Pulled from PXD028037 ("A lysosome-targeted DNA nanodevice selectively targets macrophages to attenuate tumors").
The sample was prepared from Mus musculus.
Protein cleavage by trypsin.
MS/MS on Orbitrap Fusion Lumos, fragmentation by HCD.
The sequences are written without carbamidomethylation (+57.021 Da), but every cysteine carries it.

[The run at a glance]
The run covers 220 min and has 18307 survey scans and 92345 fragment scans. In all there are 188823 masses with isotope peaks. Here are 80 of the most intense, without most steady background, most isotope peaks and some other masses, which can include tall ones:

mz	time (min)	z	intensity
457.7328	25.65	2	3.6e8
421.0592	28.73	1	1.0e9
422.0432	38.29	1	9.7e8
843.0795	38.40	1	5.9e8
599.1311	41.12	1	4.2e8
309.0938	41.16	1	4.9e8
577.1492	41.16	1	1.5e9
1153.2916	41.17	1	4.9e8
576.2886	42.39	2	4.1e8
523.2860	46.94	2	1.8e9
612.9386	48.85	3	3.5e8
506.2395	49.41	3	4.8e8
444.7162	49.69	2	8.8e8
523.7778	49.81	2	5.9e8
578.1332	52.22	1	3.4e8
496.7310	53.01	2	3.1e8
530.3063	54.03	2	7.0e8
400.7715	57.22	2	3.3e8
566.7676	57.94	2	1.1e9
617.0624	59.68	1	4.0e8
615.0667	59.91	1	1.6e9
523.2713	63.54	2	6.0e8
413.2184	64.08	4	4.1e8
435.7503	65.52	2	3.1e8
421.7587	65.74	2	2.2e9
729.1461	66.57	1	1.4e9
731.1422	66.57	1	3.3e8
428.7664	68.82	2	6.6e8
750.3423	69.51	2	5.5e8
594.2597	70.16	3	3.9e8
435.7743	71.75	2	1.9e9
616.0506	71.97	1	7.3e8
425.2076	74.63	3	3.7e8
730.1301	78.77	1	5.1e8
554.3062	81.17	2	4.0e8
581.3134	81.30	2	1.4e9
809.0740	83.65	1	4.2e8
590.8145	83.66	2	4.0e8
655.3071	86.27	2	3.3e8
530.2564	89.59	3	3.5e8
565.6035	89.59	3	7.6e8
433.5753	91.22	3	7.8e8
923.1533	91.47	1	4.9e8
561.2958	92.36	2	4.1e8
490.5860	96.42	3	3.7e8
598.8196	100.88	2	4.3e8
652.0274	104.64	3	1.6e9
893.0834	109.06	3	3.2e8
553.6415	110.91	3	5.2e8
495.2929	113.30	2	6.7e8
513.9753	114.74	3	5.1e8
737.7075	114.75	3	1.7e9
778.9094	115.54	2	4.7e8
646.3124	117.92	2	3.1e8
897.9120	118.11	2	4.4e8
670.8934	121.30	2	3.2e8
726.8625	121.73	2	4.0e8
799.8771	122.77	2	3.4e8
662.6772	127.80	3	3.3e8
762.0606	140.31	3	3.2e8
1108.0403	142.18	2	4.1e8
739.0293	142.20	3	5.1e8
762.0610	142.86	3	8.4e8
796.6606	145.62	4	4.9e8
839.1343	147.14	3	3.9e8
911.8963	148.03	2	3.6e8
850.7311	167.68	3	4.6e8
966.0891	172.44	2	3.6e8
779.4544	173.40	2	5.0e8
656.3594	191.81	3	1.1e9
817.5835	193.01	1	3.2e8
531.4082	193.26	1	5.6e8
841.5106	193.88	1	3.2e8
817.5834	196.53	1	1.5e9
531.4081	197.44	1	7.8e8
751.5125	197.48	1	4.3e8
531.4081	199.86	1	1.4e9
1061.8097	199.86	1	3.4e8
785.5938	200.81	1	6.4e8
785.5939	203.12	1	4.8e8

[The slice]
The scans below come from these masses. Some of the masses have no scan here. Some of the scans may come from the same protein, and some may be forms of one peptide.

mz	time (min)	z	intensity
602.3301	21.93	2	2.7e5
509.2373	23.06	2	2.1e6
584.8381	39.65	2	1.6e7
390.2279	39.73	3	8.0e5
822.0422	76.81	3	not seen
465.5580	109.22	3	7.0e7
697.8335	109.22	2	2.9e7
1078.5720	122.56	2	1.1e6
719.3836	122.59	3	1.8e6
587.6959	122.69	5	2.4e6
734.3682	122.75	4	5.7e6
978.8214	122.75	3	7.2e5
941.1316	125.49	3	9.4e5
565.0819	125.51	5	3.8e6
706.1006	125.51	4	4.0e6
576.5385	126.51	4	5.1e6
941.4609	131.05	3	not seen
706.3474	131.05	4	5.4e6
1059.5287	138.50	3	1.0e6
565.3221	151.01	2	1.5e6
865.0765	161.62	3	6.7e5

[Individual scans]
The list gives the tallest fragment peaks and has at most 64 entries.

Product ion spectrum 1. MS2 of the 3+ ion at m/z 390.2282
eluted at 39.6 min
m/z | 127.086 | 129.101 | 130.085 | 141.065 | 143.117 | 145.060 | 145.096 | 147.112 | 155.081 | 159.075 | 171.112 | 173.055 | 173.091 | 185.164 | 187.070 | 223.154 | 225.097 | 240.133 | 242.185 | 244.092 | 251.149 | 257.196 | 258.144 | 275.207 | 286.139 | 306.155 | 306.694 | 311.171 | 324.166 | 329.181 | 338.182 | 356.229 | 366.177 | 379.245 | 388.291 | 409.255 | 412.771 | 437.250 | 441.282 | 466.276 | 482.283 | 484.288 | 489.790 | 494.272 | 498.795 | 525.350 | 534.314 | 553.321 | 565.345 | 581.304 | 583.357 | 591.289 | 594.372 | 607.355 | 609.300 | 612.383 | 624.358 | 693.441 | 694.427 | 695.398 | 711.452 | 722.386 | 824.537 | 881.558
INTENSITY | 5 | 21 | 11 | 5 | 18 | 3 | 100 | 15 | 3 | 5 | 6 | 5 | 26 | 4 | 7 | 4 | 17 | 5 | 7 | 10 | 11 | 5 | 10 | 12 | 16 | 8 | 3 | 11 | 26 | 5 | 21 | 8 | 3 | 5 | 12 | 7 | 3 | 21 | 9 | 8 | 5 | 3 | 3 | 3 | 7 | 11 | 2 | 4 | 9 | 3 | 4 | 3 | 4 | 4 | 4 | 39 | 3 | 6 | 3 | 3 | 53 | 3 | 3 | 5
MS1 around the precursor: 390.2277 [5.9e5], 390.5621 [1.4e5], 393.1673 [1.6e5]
Peak identities: 147.112 y1 +K, 275.207 y2 +K, 388.291 y3 +L, 525.350 y4 +H, 612.383 y5 +S, 306.694 y5²⁺, 711.452 y6 +V, 356.229 y6²⁺, 824.537 y7 +I, 412.771 y7²⁺, 881.558 y8 +G, 441.282 y8²⁺, 498.795 y9²⁺ +D, 534.314 y10²⁺ +A, 173.091 b2 +TA, 129.101 y1-H2O, 130.085 y1-NH3, 257.196 y2-H2O, 594.372 y5-H2O, 693.441 y6-H2O, 694.427 y6-NH3, 489.790 y9-H2O²⁺, 155.081 b2-H2O, 145.096 a2, 143.117 internal GI-CO, 145.060 internal DG-CO, 159.075 internal AD-CO, 171.112 internal GI, 173.055 internal DG, 187.070 internal AD, 223.154 internal HL-CO, 225.097 internal SH, 242.185 internal LK, 244.092 internal ADG, 251.149 internal HL, 286.139 internal DGI, 306.155 internal VSH-H2O, 324.166 internal VSH, 338.182 internal SHL, 379.245 internal HLK, 437.250 internal IVSH, 466.276 internal SHLK
Peptide matches:
- TADGIVSHLKK	99%
Protein: Protein disulfide-isomerase A3 (Pdia3, P27773)

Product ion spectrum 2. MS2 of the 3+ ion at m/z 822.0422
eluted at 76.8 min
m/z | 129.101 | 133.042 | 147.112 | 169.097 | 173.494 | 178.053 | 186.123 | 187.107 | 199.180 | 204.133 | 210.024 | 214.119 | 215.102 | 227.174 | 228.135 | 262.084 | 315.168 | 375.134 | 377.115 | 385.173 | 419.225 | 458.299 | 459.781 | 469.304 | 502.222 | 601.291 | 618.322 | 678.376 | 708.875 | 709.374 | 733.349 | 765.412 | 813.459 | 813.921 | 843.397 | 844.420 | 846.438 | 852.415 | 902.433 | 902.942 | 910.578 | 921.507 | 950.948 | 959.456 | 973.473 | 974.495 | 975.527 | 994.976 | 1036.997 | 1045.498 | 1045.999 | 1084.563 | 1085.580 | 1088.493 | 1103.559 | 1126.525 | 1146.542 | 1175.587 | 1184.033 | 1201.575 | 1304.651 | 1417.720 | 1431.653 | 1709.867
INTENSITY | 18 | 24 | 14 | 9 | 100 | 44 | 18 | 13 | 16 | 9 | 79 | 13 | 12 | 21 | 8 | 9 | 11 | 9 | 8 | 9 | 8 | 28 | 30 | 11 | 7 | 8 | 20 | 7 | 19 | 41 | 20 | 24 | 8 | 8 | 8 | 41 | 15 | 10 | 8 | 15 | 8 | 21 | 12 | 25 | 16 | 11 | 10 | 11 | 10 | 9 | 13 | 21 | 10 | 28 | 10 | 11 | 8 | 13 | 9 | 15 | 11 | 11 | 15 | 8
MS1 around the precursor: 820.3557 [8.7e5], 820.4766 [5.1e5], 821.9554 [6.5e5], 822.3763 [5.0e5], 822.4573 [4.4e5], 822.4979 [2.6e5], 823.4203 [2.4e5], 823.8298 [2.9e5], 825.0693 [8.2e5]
Peak identities: 147.112 y1 +K, 458.299 y4 +PTL, 678.376 y6 +GY, 765.412 y7 +S, 921.507 y9 +GV, 1084.563 y10 +Y, 902.433 y16²⁺, 959.456 y17²⁺ +N, 994.976 y18²⁺ +A, 1045.498 y19²⁺ +T, 215.102 b2 +VD, 375.134 b3 +C, 129.101 y1-H2O, 843.397 y15-NH3²⁺, 950.948 y17-NH3²⁺, 1036.997 y19-NH3²⁺, 187.107 a2, 377.115 internal DCT, 133.042 imm. C(cam), 902.942 y16²⁺ isotope, 1045.999 y19²⁺ isotope
Peptide matches:
- VDCTANTN(+0.98)TCNKYGVSGYPTLK	50%
- VDCTANTNTCN(+0.98)KYGVSGYPTLK	45%
The fragments leave the site open.
Protein: Protein disulfide-isomerase A3 (Pdia3, P27773)

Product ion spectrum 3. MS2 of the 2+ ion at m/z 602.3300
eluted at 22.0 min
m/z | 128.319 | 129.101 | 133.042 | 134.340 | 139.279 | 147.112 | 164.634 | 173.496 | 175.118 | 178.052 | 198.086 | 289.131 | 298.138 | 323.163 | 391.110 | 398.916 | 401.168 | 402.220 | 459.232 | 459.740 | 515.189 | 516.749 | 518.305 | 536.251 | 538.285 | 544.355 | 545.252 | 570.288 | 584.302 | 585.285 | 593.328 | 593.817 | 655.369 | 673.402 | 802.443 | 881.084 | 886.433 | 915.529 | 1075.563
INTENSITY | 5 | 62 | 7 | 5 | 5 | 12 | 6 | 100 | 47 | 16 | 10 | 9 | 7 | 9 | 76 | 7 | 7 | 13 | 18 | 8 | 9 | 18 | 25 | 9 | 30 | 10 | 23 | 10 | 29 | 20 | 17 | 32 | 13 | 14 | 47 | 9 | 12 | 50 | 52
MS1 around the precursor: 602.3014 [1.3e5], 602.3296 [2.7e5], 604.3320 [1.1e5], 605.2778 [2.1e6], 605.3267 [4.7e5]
Peak identities: 175.118 y1 +R, 544.355 y4 +LQK, 673.402 y5 +E, 802.443 y6 +E, 915.529 y7 +L, 1075.563 y8 +C, 538.285 y8²⁺, 289.131 b2 +KC, 402.220 b3 +L, 593.328 precursor-H2O²⁺, 593.817 precursor-NH3²⁺, 133.042 imm. C(cam)
Peptide matches:
- KCLEELQKR	99%
Protein: Proteasome subunit beta type-2 (Psmb2, Q9R1P3)

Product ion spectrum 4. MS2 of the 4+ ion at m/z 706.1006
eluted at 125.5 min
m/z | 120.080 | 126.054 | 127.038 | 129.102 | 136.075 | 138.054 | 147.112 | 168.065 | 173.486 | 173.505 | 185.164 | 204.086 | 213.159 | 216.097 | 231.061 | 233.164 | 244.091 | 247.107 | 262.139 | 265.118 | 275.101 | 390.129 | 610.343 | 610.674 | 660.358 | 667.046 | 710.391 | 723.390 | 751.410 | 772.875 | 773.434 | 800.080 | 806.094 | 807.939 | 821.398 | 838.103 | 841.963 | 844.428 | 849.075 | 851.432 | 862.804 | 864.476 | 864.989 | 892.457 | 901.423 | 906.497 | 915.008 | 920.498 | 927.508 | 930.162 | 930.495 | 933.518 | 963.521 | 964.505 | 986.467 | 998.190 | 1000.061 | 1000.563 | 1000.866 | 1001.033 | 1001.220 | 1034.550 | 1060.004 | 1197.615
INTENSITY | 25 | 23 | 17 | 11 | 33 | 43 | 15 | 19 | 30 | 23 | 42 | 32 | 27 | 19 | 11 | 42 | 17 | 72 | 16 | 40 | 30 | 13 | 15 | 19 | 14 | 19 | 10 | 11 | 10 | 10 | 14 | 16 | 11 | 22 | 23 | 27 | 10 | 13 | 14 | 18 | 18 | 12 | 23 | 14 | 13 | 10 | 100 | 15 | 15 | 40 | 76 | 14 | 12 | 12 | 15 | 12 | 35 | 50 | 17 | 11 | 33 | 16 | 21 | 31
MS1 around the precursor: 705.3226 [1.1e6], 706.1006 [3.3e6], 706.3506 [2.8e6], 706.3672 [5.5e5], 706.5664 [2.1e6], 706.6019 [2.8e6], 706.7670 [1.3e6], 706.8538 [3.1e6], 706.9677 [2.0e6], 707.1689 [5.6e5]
Peak identities: 147.112 y1 +K, 262.139 y2 +D, 851.432 y7, 964.505 y8 +L, 807.939 y13²⁺, 864.476 y14²⁺ +I, 915.008 y15²⁺ +T, 610.343 y15³⁺, 1000.061 y17²⁺ +GI, 667.046 y17³⁺, 129.102 y1-H2O, 1197.615 y10-NH3, 906.497 y15-NH3²⁺, 275.101 b2-H2O, 390.129 b3-H2O, 265.118 a2, 244.091 internal GEG, 120.080 imm. F, 136.075 imm. Y, 610.674 y15³⁺ isotope, 1000.563 y17²⁺ isotope
Peptide matches:
- EYDDNGEGITIFRPLHLANKFEDK	90%
Protein: Protein disulfide-isomerase A3 (Pdia3, P27773)

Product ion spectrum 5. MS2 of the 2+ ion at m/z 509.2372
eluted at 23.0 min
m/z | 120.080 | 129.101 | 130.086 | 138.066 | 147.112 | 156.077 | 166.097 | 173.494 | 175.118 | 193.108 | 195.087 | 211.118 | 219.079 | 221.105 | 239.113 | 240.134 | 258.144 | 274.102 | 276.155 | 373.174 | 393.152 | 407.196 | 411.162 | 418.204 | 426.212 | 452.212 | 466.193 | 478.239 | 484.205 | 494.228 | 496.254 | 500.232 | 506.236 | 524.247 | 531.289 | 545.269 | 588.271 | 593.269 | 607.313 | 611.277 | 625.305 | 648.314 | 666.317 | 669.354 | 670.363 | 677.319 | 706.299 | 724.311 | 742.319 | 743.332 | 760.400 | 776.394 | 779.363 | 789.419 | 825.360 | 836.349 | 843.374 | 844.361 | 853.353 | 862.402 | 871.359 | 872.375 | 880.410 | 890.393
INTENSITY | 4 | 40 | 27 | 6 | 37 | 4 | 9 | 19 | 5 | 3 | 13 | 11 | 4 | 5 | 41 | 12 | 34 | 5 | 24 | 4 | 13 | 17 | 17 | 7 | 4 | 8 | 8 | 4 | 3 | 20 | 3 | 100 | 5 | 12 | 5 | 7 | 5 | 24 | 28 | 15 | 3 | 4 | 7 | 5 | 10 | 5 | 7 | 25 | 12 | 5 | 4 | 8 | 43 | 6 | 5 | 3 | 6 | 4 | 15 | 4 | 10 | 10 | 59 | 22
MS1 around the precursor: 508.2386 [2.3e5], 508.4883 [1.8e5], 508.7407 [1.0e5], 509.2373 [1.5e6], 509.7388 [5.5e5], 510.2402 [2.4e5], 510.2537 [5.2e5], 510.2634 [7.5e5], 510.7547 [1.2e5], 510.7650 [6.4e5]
Peak identities: 147.112 y1 +K, 276.155 y2 +E, 407.196 y3 +M, 494.228 y4 +S, 607.313 y5 +I, 779.363 y7 +GD, 880.410 y8 +T, 239.113 b2 +HT, 411.162 b4 +GD, 524.247 b5 +I, 611.277 b6 +S, 742.319 b7 +M, 871.359 b8 +E, 129.101 y1-H2O, 130.086 y1-NH3, 258.144 y2-H2O, 862.402 y8-H2O, 221.105 b2-H2O, 393.152 b4-H2O, 506.236 b5-H2O, 593.269 b6-H2O, 724.311 b7-H2O, 853.353 b8-H2O, 211.118 a2, 496.254 a5, 500.232 precursor-H2O²⁺, 219.079 internal SM, 274.102 internal TGD, 373.174 internal GDIS
Peptide matches:
- HTGDISMEK	99%
Protein: Serine/threonine-protein kinase N1 (Pkn1, P70268)

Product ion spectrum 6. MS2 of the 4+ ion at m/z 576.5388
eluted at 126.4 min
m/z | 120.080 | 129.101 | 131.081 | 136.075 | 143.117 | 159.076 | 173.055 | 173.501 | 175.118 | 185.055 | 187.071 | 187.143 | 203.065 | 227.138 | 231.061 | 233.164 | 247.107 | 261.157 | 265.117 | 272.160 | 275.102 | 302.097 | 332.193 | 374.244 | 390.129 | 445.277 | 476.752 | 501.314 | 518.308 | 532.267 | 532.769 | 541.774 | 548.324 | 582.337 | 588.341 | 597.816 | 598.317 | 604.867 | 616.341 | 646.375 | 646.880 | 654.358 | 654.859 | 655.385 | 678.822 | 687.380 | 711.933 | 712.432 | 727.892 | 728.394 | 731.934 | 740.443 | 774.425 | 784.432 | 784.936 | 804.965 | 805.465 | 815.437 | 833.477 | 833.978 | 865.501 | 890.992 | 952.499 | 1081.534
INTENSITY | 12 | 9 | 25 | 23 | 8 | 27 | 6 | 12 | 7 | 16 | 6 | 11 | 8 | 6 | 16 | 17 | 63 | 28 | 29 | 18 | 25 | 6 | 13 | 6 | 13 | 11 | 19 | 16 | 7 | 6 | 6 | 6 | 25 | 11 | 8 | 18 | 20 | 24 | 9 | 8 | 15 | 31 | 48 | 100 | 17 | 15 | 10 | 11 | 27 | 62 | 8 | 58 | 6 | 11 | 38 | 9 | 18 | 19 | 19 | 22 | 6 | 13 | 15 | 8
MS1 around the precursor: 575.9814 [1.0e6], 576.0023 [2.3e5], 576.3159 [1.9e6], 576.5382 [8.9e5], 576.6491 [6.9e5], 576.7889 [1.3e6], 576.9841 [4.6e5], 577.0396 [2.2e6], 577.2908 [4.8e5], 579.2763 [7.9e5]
Peak identities: 261.157 y2 +NK, 131.081 y2²⁺, 332.193 y3 +A, 445.277 y4 +L, 582.337 y5 +H, 548.324 y9²⁺, 604.867 y10²⁺ +I, 655.385 y11²⁺ +T, 711.933 y12²⁺ +I, 740.443 y13²⁺ +G, 804.965 y14²⁺ +E, 833.477 y15²⁺ +G, 890.992 y16²⁺ +N(+0.98), 129.101 y1-H2O, 646.880 y11-NH3²⁺, 731.934 y13-NH3²⁺, 275.102 b2-H2O, 390.129 b3-H2O, 265.117 a2, 159.076 internal GE-CO, 173.055 internal N(+0.98)G, 187.071 internal GE, 203.065 internal DD-CO, 231.061 internal DD, 272.160 internal GIT, 302.097 internal N(+0.98)GE, 518.308 internal TIFR, 120.080 imm. F, 136.075 imm. Y, 712.432 y12²⁺ isotope, 833.978 y15²⁺ isotope
Peptide matches:
- EYDDN(+0.98)GEGITIFRPLHLANK	40%
Protein: Protein disulfide-isomerase A3 (Pdia3, P27773), if the peptide is right

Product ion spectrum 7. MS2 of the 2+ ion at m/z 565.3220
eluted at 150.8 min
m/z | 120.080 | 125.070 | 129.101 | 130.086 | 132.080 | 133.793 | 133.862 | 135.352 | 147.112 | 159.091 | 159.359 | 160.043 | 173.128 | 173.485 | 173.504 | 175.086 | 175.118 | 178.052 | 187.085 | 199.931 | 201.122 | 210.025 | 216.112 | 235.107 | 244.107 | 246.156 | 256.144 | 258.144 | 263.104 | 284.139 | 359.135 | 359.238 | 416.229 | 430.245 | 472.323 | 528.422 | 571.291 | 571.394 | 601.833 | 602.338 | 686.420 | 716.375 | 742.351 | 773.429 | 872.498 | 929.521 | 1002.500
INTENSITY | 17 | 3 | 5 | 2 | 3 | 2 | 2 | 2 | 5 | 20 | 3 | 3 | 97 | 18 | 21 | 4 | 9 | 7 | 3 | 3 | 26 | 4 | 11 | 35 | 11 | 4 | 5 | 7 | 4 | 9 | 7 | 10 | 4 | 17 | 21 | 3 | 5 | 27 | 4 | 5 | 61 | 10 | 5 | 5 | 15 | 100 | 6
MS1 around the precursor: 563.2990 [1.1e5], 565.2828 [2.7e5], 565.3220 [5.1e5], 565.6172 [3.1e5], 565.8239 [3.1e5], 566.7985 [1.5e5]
Peak identities: 175.118 y1 +R, 246.156 y2 +A, 359.238 y3 +L, 472.323 y4 +L, 571.394 y5 +V, 686.420 y6 +D, 872.498 y7 +W, 929.521 y8 +G, 201.122 b2 +SL, 258.144 b3 +G, 173.128 a2, 216.112 internal GW-CO, 244.107 internal GW, 359.135 internal GWD, 159.091 imm. W
Peptide matches:
- SLGWDVLLAR	99%
Protein: Serine/threonine-protein kinase N1 (Pkn1, P70268)

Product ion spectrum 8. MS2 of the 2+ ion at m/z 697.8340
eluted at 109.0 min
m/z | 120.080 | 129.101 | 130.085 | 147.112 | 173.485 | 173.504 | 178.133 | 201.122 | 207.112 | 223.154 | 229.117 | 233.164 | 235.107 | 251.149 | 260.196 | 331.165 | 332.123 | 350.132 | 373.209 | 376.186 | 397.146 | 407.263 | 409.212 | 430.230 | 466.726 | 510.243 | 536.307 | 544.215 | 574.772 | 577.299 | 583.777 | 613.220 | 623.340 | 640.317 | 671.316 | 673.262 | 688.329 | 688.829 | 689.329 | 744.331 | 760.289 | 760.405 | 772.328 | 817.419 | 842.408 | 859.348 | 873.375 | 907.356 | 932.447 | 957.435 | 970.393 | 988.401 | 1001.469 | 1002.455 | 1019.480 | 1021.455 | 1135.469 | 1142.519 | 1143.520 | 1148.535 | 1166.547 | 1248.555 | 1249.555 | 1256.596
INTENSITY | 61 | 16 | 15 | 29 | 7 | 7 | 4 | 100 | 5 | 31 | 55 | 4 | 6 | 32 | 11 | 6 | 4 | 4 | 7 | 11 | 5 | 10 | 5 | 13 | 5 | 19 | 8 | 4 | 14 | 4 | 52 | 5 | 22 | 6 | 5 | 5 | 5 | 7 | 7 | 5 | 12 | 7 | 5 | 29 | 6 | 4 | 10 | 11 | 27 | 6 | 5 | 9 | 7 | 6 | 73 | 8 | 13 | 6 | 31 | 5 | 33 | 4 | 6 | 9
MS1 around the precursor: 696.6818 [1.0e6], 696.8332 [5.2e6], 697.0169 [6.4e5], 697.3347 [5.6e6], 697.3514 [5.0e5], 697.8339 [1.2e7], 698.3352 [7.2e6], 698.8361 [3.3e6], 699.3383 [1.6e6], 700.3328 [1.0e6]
Peak identities: 147.112 y1 +K, 260.196 y2 +L, 407.263 y3 +F, 536.307 y4 +E, 623.340 y5 +S, 760.405 y6 +H, 817.419 y7 +G, 409.212 y7²⁺, 932.447 y8 +D, 466.726 y8²⁺, 1019.480 y9 +S, 510.243 y9²⁺, 1166.547 y10 +F, 583.777 y10²⁺, 640.317 y11²⁺ +L, 229.117 b2 +DL, 376.186 b3 +F, 772.328 b7, 988.401 b9 +SE, 1135.469 b10 +F, 1248.555 b11 +L, 129.101 y1-H2O, 130.085 y1-NH3, 1001.469 y9-H2O, 1002.455 y9-NH3, 1148.535 y10-H2O, 574.772 y10-H2O²⁺, 970.393 b9-H2O, 201.122 a2, 744.331 a7, 688.829 precursor-H2O²⁺, 207.112 internal FS-CO, 235.107 internal FS, 332.123 internal FSD-H2O, 350.132 internal FSD, 397.146 internal SDGH, 120.080 imm. F, 689.329 precursor-H2O²⁺ isotope
Peptide matches:
- DLFSDGHSEFLK	99%
Protein: Protein disulfide-isomerase A3 (Pdia3, P27773)
Likely interfering peptide: HLWDYTFGPEK/2 at m/z 696.83, with 251.149 b2, 373.209 y3, 430.230 y4, 577.299 y5, 1142.519 y9

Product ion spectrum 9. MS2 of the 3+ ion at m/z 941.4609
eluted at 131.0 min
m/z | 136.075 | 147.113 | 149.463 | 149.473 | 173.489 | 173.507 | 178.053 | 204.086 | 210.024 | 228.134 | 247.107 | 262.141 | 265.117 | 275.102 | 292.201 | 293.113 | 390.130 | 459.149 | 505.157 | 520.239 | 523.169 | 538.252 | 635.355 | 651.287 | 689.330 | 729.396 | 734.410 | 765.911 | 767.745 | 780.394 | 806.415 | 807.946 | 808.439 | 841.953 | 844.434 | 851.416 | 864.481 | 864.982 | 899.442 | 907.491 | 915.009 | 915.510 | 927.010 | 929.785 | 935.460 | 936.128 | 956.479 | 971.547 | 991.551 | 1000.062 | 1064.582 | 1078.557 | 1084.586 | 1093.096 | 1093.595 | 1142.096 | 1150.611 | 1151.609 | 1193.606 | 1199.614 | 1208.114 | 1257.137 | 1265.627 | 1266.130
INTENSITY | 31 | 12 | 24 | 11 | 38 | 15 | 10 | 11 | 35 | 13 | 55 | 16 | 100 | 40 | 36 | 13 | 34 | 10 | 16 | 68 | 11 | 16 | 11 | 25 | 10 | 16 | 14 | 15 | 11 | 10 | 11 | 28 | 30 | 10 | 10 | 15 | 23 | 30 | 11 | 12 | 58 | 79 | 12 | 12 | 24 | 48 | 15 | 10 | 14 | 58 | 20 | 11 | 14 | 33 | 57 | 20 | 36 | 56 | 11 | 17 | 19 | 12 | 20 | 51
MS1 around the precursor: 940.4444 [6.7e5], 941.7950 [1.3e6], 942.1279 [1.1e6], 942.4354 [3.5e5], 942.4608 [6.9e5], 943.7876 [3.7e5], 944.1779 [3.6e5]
Against scan 4, the neutral mass is about 0.99 Da heavier. The peaks in common include that scan's y1, y2, y7, y13²⁺, y14²⁺, y15²⁺ and y17²⁺.
Peak identities: 147.113 y1 +K, 262.141 y2 +D, 538.252 y4 +FE, 780.394 y6 +NK, 851.416 y7 +A, 734.410 y12²⁺, 807.946 y13²⁺ +F, 864.481 y14²⁺ +I, 915.009 y15²⁺ +T, 971.547 y16²⁺ +I, 1000.062 y17²⁺ +G, 1064.582 y18²⁺ +E, 1093.096 y19²⁺ +G, 1150.611 y20²⁺ +N(+0.98), 1208.114 y21²⁺ +D, 1265.627 y22²⁺ +D, 293.113 b2 +EY, 523.169 b4 +DD, 520.239 y4-H2O, 991.551 y17-NH3²⁺, 1084.586 y19-NH3²⁺, 1142.096 y20-NH3²⁺, 1199.614 y21-NH3²⁺, 1257.137 y22-NH3²⁺, 275.102 b2-H2O, 390.130 b3-H2O, 505.157 b4-H2O, 265.117 a2, 935.460 precursor-H2O³⁺, 136.075 imm. Y, 864.982 y14²⁺ isotope, 915.510 y15²⁺ isotope, 1093.595 y19²⁺ isotope, 1266.130 y22²⁺ isotope
Peptide matches:
- EYDDN(+0.98)GEGITIFRPLHLANKFEDK	98%
Protein: Protein disulfide-isomerase A3 (Pdia3, P27773)

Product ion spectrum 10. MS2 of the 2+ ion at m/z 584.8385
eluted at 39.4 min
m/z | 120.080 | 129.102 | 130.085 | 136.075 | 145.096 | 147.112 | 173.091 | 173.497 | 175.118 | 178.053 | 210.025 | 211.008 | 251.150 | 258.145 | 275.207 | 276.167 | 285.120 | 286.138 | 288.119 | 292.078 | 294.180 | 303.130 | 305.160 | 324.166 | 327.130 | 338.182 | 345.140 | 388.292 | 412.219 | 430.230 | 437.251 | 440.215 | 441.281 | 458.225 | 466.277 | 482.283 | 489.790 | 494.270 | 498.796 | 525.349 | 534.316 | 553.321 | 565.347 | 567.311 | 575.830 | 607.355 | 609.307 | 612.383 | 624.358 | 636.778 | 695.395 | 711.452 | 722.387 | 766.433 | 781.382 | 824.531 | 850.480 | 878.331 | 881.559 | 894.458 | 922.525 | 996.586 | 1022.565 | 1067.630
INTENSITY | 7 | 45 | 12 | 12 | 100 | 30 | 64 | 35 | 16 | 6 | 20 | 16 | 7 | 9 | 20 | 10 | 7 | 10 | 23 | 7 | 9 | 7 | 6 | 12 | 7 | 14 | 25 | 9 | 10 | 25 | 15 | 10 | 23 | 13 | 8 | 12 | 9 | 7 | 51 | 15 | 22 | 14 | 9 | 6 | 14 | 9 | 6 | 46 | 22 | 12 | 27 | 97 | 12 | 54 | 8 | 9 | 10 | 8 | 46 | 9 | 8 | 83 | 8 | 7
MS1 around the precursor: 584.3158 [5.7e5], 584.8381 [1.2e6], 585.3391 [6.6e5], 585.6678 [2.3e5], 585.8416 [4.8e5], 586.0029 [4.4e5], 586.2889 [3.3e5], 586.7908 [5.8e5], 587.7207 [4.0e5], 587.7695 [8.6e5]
Same neutral mass as scan 1, at another charge and at about the same time. Recurring here: scan 1's y4, y5, y6, y7, y8, y8²⁺, y9²⁺ and y10²⁺.
Peak identities: 147.112 y1 +K, 275.207 y2 +K, 388.292 y3 +L, 525.349 y4 +H, 612.383 y5 +S, 711.452 y6 +V, 824.531 y7 +I, 881.559 y8 +G, 441.281 y8²⁺, 996.586 y9 +D, 498.796 y9²⁺, 1067.630 y10 +A, 534.316 y10²⁺, 173.091 b2 +TA, 288.119 b3 +D, 345.140 b4 +G, 458.225 b5 +I, 781.382 b8 +VSH, 894.458 b9 +L, 1022.565 b10 +K, 129.102 y1-H2O, 130.085 y1-NH3, 489.790 y9-H2O²⁺, 327.130 b4-H2O, 440.215 b5-H2O, 145.096 a2, 430.230 a5, 575.830 precursor-H2O²⁺, 251.150 internal HL, 286.138 internal DGI, 324.166 internal VSH, 338.182 internal SHL, 437.251 internal IVSH, 466.277 internal SHLK
Peptide matches:
- TADGIVSHLKK	99%
Protein: Protein disulfide-isomerase A3 (Pdia3, P27773)

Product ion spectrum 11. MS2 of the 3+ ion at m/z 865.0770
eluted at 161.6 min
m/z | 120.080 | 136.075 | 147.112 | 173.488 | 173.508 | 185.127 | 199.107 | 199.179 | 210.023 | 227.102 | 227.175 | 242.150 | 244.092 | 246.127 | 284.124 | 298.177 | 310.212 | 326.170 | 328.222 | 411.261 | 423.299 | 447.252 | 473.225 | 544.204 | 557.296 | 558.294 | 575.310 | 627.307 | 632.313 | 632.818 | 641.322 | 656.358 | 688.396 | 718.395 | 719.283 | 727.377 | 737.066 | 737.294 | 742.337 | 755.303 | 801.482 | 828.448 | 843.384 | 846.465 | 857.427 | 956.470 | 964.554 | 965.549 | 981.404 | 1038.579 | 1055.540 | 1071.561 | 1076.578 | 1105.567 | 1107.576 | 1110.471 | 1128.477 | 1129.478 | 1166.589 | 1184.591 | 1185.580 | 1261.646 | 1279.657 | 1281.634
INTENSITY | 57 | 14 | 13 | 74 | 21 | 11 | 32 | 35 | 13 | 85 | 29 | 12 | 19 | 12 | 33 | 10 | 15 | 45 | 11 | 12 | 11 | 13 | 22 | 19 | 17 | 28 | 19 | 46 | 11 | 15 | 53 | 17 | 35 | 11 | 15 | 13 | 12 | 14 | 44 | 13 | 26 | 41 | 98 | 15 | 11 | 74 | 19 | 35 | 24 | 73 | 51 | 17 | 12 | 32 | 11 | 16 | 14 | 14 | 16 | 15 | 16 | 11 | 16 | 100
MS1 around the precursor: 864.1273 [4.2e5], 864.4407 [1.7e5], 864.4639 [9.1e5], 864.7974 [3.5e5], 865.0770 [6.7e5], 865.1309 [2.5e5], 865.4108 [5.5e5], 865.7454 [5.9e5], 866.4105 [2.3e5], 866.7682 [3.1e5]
Peak identities: 627.307 y5, 742.337 y6 +D, 843.384 y7 +T, 956.470 y8 +L, 1055.540 y9 +V, 1184.591 y10 +E, 1281.634 y11 +P, 641.322 y11²⁺, 755.303 b7, 981.404 b9 +PE, 1128.477 b10 +F, 632.313 y11-H2O²⁺, 737.294 b7-H2O, 1110.471 b10-H2O, 326.170 internal PEV, 558.294 internal PEFLA, 120.080 imm. F, 136.075 imm. Y, 632.818 y11-H2O²⁺ isotope, 1129.478 b10 isotope
Peptide matches:
- TSTFCGTPEFLAPEVLTDTSYTR	90%
Protein: Serine/threonine-protein kinase N1 (Pkn1, P70268)

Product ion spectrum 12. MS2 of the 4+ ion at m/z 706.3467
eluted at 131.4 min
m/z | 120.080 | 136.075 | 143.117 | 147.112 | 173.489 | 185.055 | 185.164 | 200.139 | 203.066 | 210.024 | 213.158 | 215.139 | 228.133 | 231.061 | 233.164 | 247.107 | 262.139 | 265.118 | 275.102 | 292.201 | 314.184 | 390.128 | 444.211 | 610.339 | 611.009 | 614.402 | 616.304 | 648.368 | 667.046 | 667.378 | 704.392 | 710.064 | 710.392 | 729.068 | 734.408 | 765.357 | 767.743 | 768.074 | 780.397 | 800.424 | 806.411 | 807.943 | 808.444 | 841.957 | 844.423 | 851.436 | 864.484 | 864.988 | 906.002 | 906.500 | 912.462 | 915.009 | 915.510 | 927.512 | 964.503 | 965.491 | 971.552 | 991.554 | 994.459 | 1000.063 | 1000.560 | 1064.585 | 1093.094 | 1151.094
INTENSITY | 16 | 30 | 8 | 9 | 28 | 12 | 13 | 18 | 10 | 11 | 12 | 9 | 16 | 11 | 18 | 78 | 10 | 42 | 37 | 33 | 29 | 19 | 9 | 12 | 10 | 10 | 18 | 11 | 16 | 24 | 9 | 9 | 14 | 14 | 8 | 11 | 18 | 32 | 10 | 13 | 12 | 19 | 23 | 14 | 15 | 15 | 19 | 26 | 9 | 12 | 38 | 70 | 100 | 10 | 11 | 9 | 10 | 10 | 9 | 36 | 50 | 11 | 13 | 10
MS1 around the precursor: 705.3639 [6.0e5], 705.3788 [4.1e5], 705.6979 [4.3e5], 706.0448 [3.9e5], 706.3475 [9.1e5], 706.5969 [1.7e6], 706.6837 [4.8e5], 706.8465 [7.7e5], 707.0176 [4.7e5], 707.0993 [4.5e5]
Peak identities: 147.112 y1 +K, 262.139 y2 +D, 780.397 y6, 851.436 y7 +A, 964.503 y8 +L, 734.408 y12²⁺, 807.943 y13²⁺ +F, 864.484 y14²⁺ +I, 915.009 y15²⁺ +T, 610.339 y15³⁺, 971.552 y16²⁺ +I, 1000.063 y17²⁺ +G, 667.046 y17³⁺, 1064.585 y18²⁺ +E, 710.064 y18³⁺, 1093.094 y19²⁺ +G, 729.068 y19³⁺, 906.002 y15-H2O²⁺, 906.500 y15-NH3²⁺, 991.554 y17-NH3²⁺, 275.102 b2-H2O, 390.128 b3-H2O, 265.118 a2, 314.184 internal ANK, 120.080 imm. F, 136.075 imm. Y, 667.378 y17³⁺ isotope, 710.392 y18³⁺ isotope, 808.444 y13²⁺ isotope, 864.988 y14²⁺ isotope, 915.510 y15²⁺ isotope, 1000.560 y17²⁺ isotope
Peptide matches:
- EYDDN(+0.98)GEGITIFRPLHLANKFEDK	40%
Protein: Protein disulfide-isomerase A3 (Pdia3, P27773), if the peptide is right

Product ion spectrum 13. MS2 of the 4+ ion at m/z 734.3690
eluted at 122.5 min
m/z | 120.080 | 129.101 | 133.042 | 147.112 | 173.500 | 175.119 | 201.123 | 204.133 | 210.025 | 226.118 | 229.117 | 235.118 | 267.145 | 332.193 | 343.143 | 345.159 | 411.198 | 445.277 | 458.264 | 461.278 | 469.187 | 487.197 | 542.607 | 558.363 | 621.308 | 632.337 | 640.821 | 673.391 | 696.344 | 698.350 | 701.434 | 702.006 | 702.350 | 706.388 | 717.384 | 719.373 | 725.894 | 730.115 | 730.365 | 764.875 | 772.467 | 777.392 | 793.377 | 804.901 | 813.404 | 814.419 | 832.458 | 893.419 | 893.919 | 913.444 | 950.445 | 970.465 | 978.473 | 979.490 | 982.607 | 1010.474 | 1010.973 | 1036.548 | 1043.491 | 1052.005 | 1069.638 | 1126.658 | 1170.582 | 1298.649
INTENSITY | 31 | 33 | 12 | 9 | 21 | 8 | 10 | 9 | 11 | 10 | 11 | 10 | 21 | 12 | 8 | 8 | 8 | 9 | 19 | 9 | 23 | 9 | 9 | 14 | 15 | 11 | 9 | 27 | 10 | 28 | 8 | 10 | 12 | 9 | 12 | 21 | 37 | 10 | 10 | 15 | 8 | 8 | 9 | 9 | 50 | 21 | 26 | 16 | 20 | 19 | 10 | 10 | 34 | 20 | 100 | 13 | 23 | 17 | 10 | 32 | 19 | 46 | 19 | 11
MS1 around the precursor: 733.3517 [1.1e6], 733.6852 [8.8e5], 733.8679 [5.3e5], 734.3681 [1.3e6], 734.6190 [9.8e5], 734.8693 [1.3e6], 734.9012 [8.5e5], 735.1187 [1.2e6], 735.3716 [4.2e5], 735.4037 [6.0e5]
Peak identities: 147.112 y1 +K, 204.133 y2 +G, 332.193 y3 +Q, 445.277 y4 +I, 558.363 y5 +L, 673.391 y6 +D, 458.264 y8²⁺ +NK, 696.344 y12²⁺, 764.875 y13²⁺ +H, 813.404 y14²⁺ +P, 542.607 y14³⁺, 893.419 y15²⁺ +C, 978.473 y17²⁺ +GL, 1052.005 y18²⁺ +F, 632.337 b5, 719.373 b6 +S, 832.458 b7 +I, 1036.548 b9 +FG, 1010.474 b17²⁺, 129.101 y1-H2O, 804.901 y14-NH3²⁺, 1043.491 y18-NH3²⁺, 702.350 b6-NH3, 730.115 precursor-NH3⁴⁺, 120.080 imm. F, 133.042 imm. C(cam), 730.365 precursor-NH3⁴⁺ isotope, 893.919 y15²⁺ isotope, 1010.973 b17²⁺ isotope
Peptide matches:
- KFIQDSIFGLCPHMTEDNKDLIQGK	99%
Protein: Protein disulfide-isomerase A3 (Pdia3, P27773)

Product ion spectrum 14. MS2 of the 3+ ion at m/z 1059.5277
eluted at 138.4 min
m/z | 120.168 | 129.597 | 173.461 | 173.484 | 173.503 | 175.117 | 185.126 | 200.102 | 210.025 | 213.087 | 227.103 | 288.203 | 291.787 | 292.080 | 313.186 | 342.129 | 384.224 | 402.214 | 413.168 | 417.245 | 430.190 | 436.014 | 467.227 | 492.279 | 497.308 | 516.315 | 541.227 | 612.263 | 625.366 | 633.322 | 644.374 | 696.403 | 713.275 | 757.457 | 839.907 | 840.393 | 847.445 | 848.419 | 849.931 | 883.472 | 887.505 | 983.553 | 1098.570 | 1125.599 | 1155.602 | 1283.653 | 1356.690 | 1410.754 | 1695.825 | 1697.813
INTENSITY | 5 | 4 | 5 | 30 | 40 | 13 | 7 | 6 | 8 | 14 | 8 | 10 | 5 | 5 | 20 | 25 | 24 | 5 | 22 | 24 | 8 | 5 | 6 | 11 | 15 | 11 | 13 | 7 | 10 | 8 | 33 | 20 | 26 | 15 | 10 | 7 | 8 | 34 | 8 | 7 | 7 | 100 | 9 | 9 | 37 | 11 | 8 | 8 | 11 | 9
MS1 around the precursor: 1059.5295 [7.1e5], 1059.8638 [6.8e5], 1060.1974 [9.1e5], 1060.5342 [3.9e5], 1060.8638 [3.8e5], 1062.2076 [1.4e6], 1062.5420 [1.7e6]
Peak identities: 175.117 y1 +R, 288.203 y2 +L, 417.245 y3 +E, 516.315 y4 +V, 644.374 y6 +GA, 757.457 y7 +L, 983.553 y9 +PE, 492.279 y9²⁺, 1098.570 y10 +D, 1155.602 y11 +G, 1283.653 y12 +Q, 1695.825 y16, 848.419 y16²⁺, 185.126 b2 +AL, 313.186 b3 +Q, 384.224 b4 +A, 497.308 b5 +L, 625.366 b6 +Q, 696.403 b7 +A, 633.322 y12-H2O²⁺, 839.907 y16-NH3²⁺, 200.102 internal QA, 213.087 internal PD, 227.103 internal PE, 342.129 internal PDE, 413.168 internal APDE, 541.227 internal PDEAQ
Peptide matches:
- ALQALQAGELESQAAPDEAQGDPELGAVELR	99%
Protein: Serine/threonine-protein kinase N1 (Pkn1, P70268)

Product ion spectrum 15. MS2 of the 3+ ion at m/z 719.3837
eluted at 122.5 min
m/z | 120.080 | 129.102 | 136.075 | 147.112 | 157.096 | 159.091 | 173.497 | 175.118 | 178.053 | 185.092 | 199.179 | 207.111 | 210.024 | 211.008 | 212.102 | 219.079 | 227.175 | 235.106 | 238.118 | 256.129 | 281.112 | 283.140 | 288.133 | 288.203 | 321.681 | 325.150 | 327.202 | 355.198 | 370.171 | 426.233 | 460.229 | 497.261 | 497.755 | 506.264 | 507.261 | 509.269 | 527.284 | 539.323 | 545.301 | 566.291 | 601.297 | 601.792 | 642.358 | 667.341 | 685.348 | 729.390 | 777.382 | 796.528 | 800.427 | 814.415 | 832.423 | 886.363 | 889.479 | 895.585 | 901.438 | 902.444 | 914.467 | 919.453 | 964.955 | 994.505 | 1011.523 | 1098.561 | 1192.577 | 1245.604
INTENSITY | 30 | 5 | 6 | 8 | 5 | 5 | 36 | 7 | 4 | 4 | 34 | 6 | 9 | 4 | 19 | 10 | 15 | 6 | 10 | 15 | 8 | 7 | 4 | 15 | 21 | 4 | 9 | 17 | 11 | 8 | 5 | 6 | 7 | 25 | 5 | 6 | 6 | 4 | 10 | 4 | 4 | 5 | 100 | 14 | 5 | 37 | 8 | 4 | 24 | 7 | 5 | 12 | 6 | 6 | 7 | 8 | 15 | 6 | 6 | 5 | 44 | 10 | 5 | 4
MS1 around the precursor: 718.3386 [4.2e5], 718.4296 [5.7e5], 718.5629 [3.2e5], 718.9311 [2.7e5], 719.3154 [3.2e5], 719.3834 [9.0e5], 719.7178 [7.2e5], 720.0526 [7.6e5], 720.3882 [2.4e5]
Peak identities: 175.118 y1 +R, 288.203 y2 +I, 545.301 y5 +GAE, 642.358 y6 +P, 321.681 y6²⁺, 729.390 y7 +S, 800.427 y8 +A, 914.467 y9 +N, 1011.523 y10 +P, 506.264 y10²⁺, 1098.561 y11 +S, 1245.604 y12 +F, 227.175 b2 +LI, 527.284 y5-H2O, 994.505 y10-NH3, 497.261 y10-H2O²⁺, 497.755 y10-NH3²⁺, 199.179 a2, 157.096 internal PS-CO, 185.092 internal PS, 207.111 internal FS-CO, 212.102 internal PN, 235.106 internal FS, 238.118 internal PSA-H2O, 256.129 internal PSA, 283.140 internal PNA, 355.198 internal PSAV, 370.171 internal SPNA, 426.233 internal PSAVA, 120.080 imm. F
Peptide matches:
- LIPSAVATGTFSPNASPGAEIR	99%
Protein: Serine/threonine-protein kinase N1 (Pkn1, P70268)

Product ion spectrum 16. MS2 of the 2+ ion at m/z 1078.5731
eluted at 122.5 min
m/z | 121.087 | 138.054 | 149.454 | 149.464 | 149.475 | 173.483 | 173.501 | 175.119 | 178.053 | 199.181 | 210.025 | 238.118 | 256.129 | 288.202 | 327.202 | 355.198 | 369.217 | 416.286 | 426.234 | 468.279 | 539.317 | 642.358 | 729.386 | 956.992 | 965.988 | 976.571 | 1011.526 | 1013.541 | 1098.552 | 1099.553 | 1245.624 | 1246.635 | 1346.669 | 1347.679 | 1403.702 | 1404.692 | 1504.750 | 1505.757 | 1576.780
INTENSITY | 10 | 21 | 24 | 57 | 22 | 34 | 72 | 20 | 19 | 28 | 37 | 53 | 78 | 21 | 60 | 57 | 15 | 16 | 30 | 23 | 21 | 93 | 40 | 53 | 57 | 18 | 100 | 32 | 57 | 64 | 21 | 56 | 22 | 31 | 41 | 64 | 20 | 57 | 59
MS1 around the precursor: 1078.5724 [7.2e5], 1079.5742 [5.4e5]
The same neutral mass as scan 15, at another charge and at about the same time. Recurring here: that scan's y1, y2, y6, y7, y10, y11 and y12.
Peak identities: 175.119 y1 +R, 288.202 y2 +I, 642.358 y6, 729.386 y7 +S, 1011.526 y10 +PNA, 1098.552 y11 +S, 1245.624 y12 +F, 1346.669 y13 +T, 1403.702 y14 +G, 1504.750 y15 +T, 956.992 y20-NH3²⁺, 199.181 a2, 238.118 internal PSA-H2O, 256.129 internal PSA, 355.198 internal PSAV, 369.217 internal IPSA, 426.234 internal PSAVA, 1099.553 y11 isotope, 1347.679 y13 isotope
Peptide matches:
- LIPSAVATGTFSPNASPGAEIR	90%
Protein: Serine/threonine-protein kinase N1 (Pkn1, P70268)

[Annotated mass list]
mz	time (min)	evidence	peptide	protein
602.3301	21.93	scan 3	KCLEELQKR	Psmb2
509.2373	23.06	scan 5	HTGDISMEK	Pkn1
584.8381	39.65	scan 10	TADGIVSHLKK	Pdia3
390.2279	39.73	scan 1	TADGIVSHLKK	Pdia3
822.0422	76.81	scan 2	VDCTANTN(+0.98)TCNKYGVSGYPTLK (site uncertain)	Pdia3
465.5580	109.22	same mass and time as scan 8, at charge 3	DLFSDGHSEFLK	Pdia3
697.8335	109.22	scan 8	DLFSDGHSEFLK	Pdia3
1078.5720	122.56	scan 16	LIPSAVATGTFSPNASPGAEIR	Pkn1
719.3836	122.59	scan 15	LIPSAVATGTFSPNASPGAEIR	Pkn1
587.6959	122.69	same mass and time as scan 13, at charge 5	KFIQDSIFGLCPHMTEDNKDLIQGK	Pdia3
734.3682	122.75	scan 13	KFIQDSIFGLCPHMTEDNKDLIQGK	Pdia3
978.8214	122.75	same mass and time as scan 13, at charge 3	KFIQDSIFGLCPHMTEDNKDLIQGK	Pdia3
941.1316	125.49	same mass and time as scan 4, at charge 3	EYDDNGEGITIFRPLHLANKFEDK	Pdia3
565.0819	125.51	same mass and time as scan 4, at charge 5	EYDDNGEGITIFRPLHLANKFEDK	Pdia3
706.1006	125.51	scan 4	EYDDNGEGITIFRPLHLANKFEDK	Pdia3
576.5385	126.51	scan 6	EYDDN(+0.98)GEGITIFRPLHLANK (only a guess)	Pdia3, if the peptide is right
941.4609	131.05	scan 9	EYDDN(+0.98)GEGITIFRPLHLANKFEDK	Pdia3
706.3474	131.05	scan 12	EYDDN(+0.98)GEGITIFRPLHLANKFEDK (only a guess)	Pdia3, if the peptide is right
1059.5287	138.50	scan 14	ALQALQAGELESQAAPDEAQGDPELGAVELR	Pkn1
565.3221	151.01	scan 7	SLGWDVLLAR	Pkn1
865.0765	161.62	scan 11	TSTFCGTPEFLAPEVLTDTSYTR	Pkn1

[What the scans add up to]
- Scans 1, 2, 4, 8, 9, 10 and 13: 5 peptides of Protein disulfide-isomerase A3 (Pdia3, P27773). These scans cover residues 83-104, 120-130, 162-173, 195-218 and 234-258 of its 505 residues. Scans 6 and 12 may belong here too.
- Scans 5, 7, 11, 14, 15 and 16: 5 peptides of Serine/threonine-protein kinase N1 (Pkn1, P70268). These scans cover residues 187-217, 525-555, 776-798 and 880-889 of its 946 residues.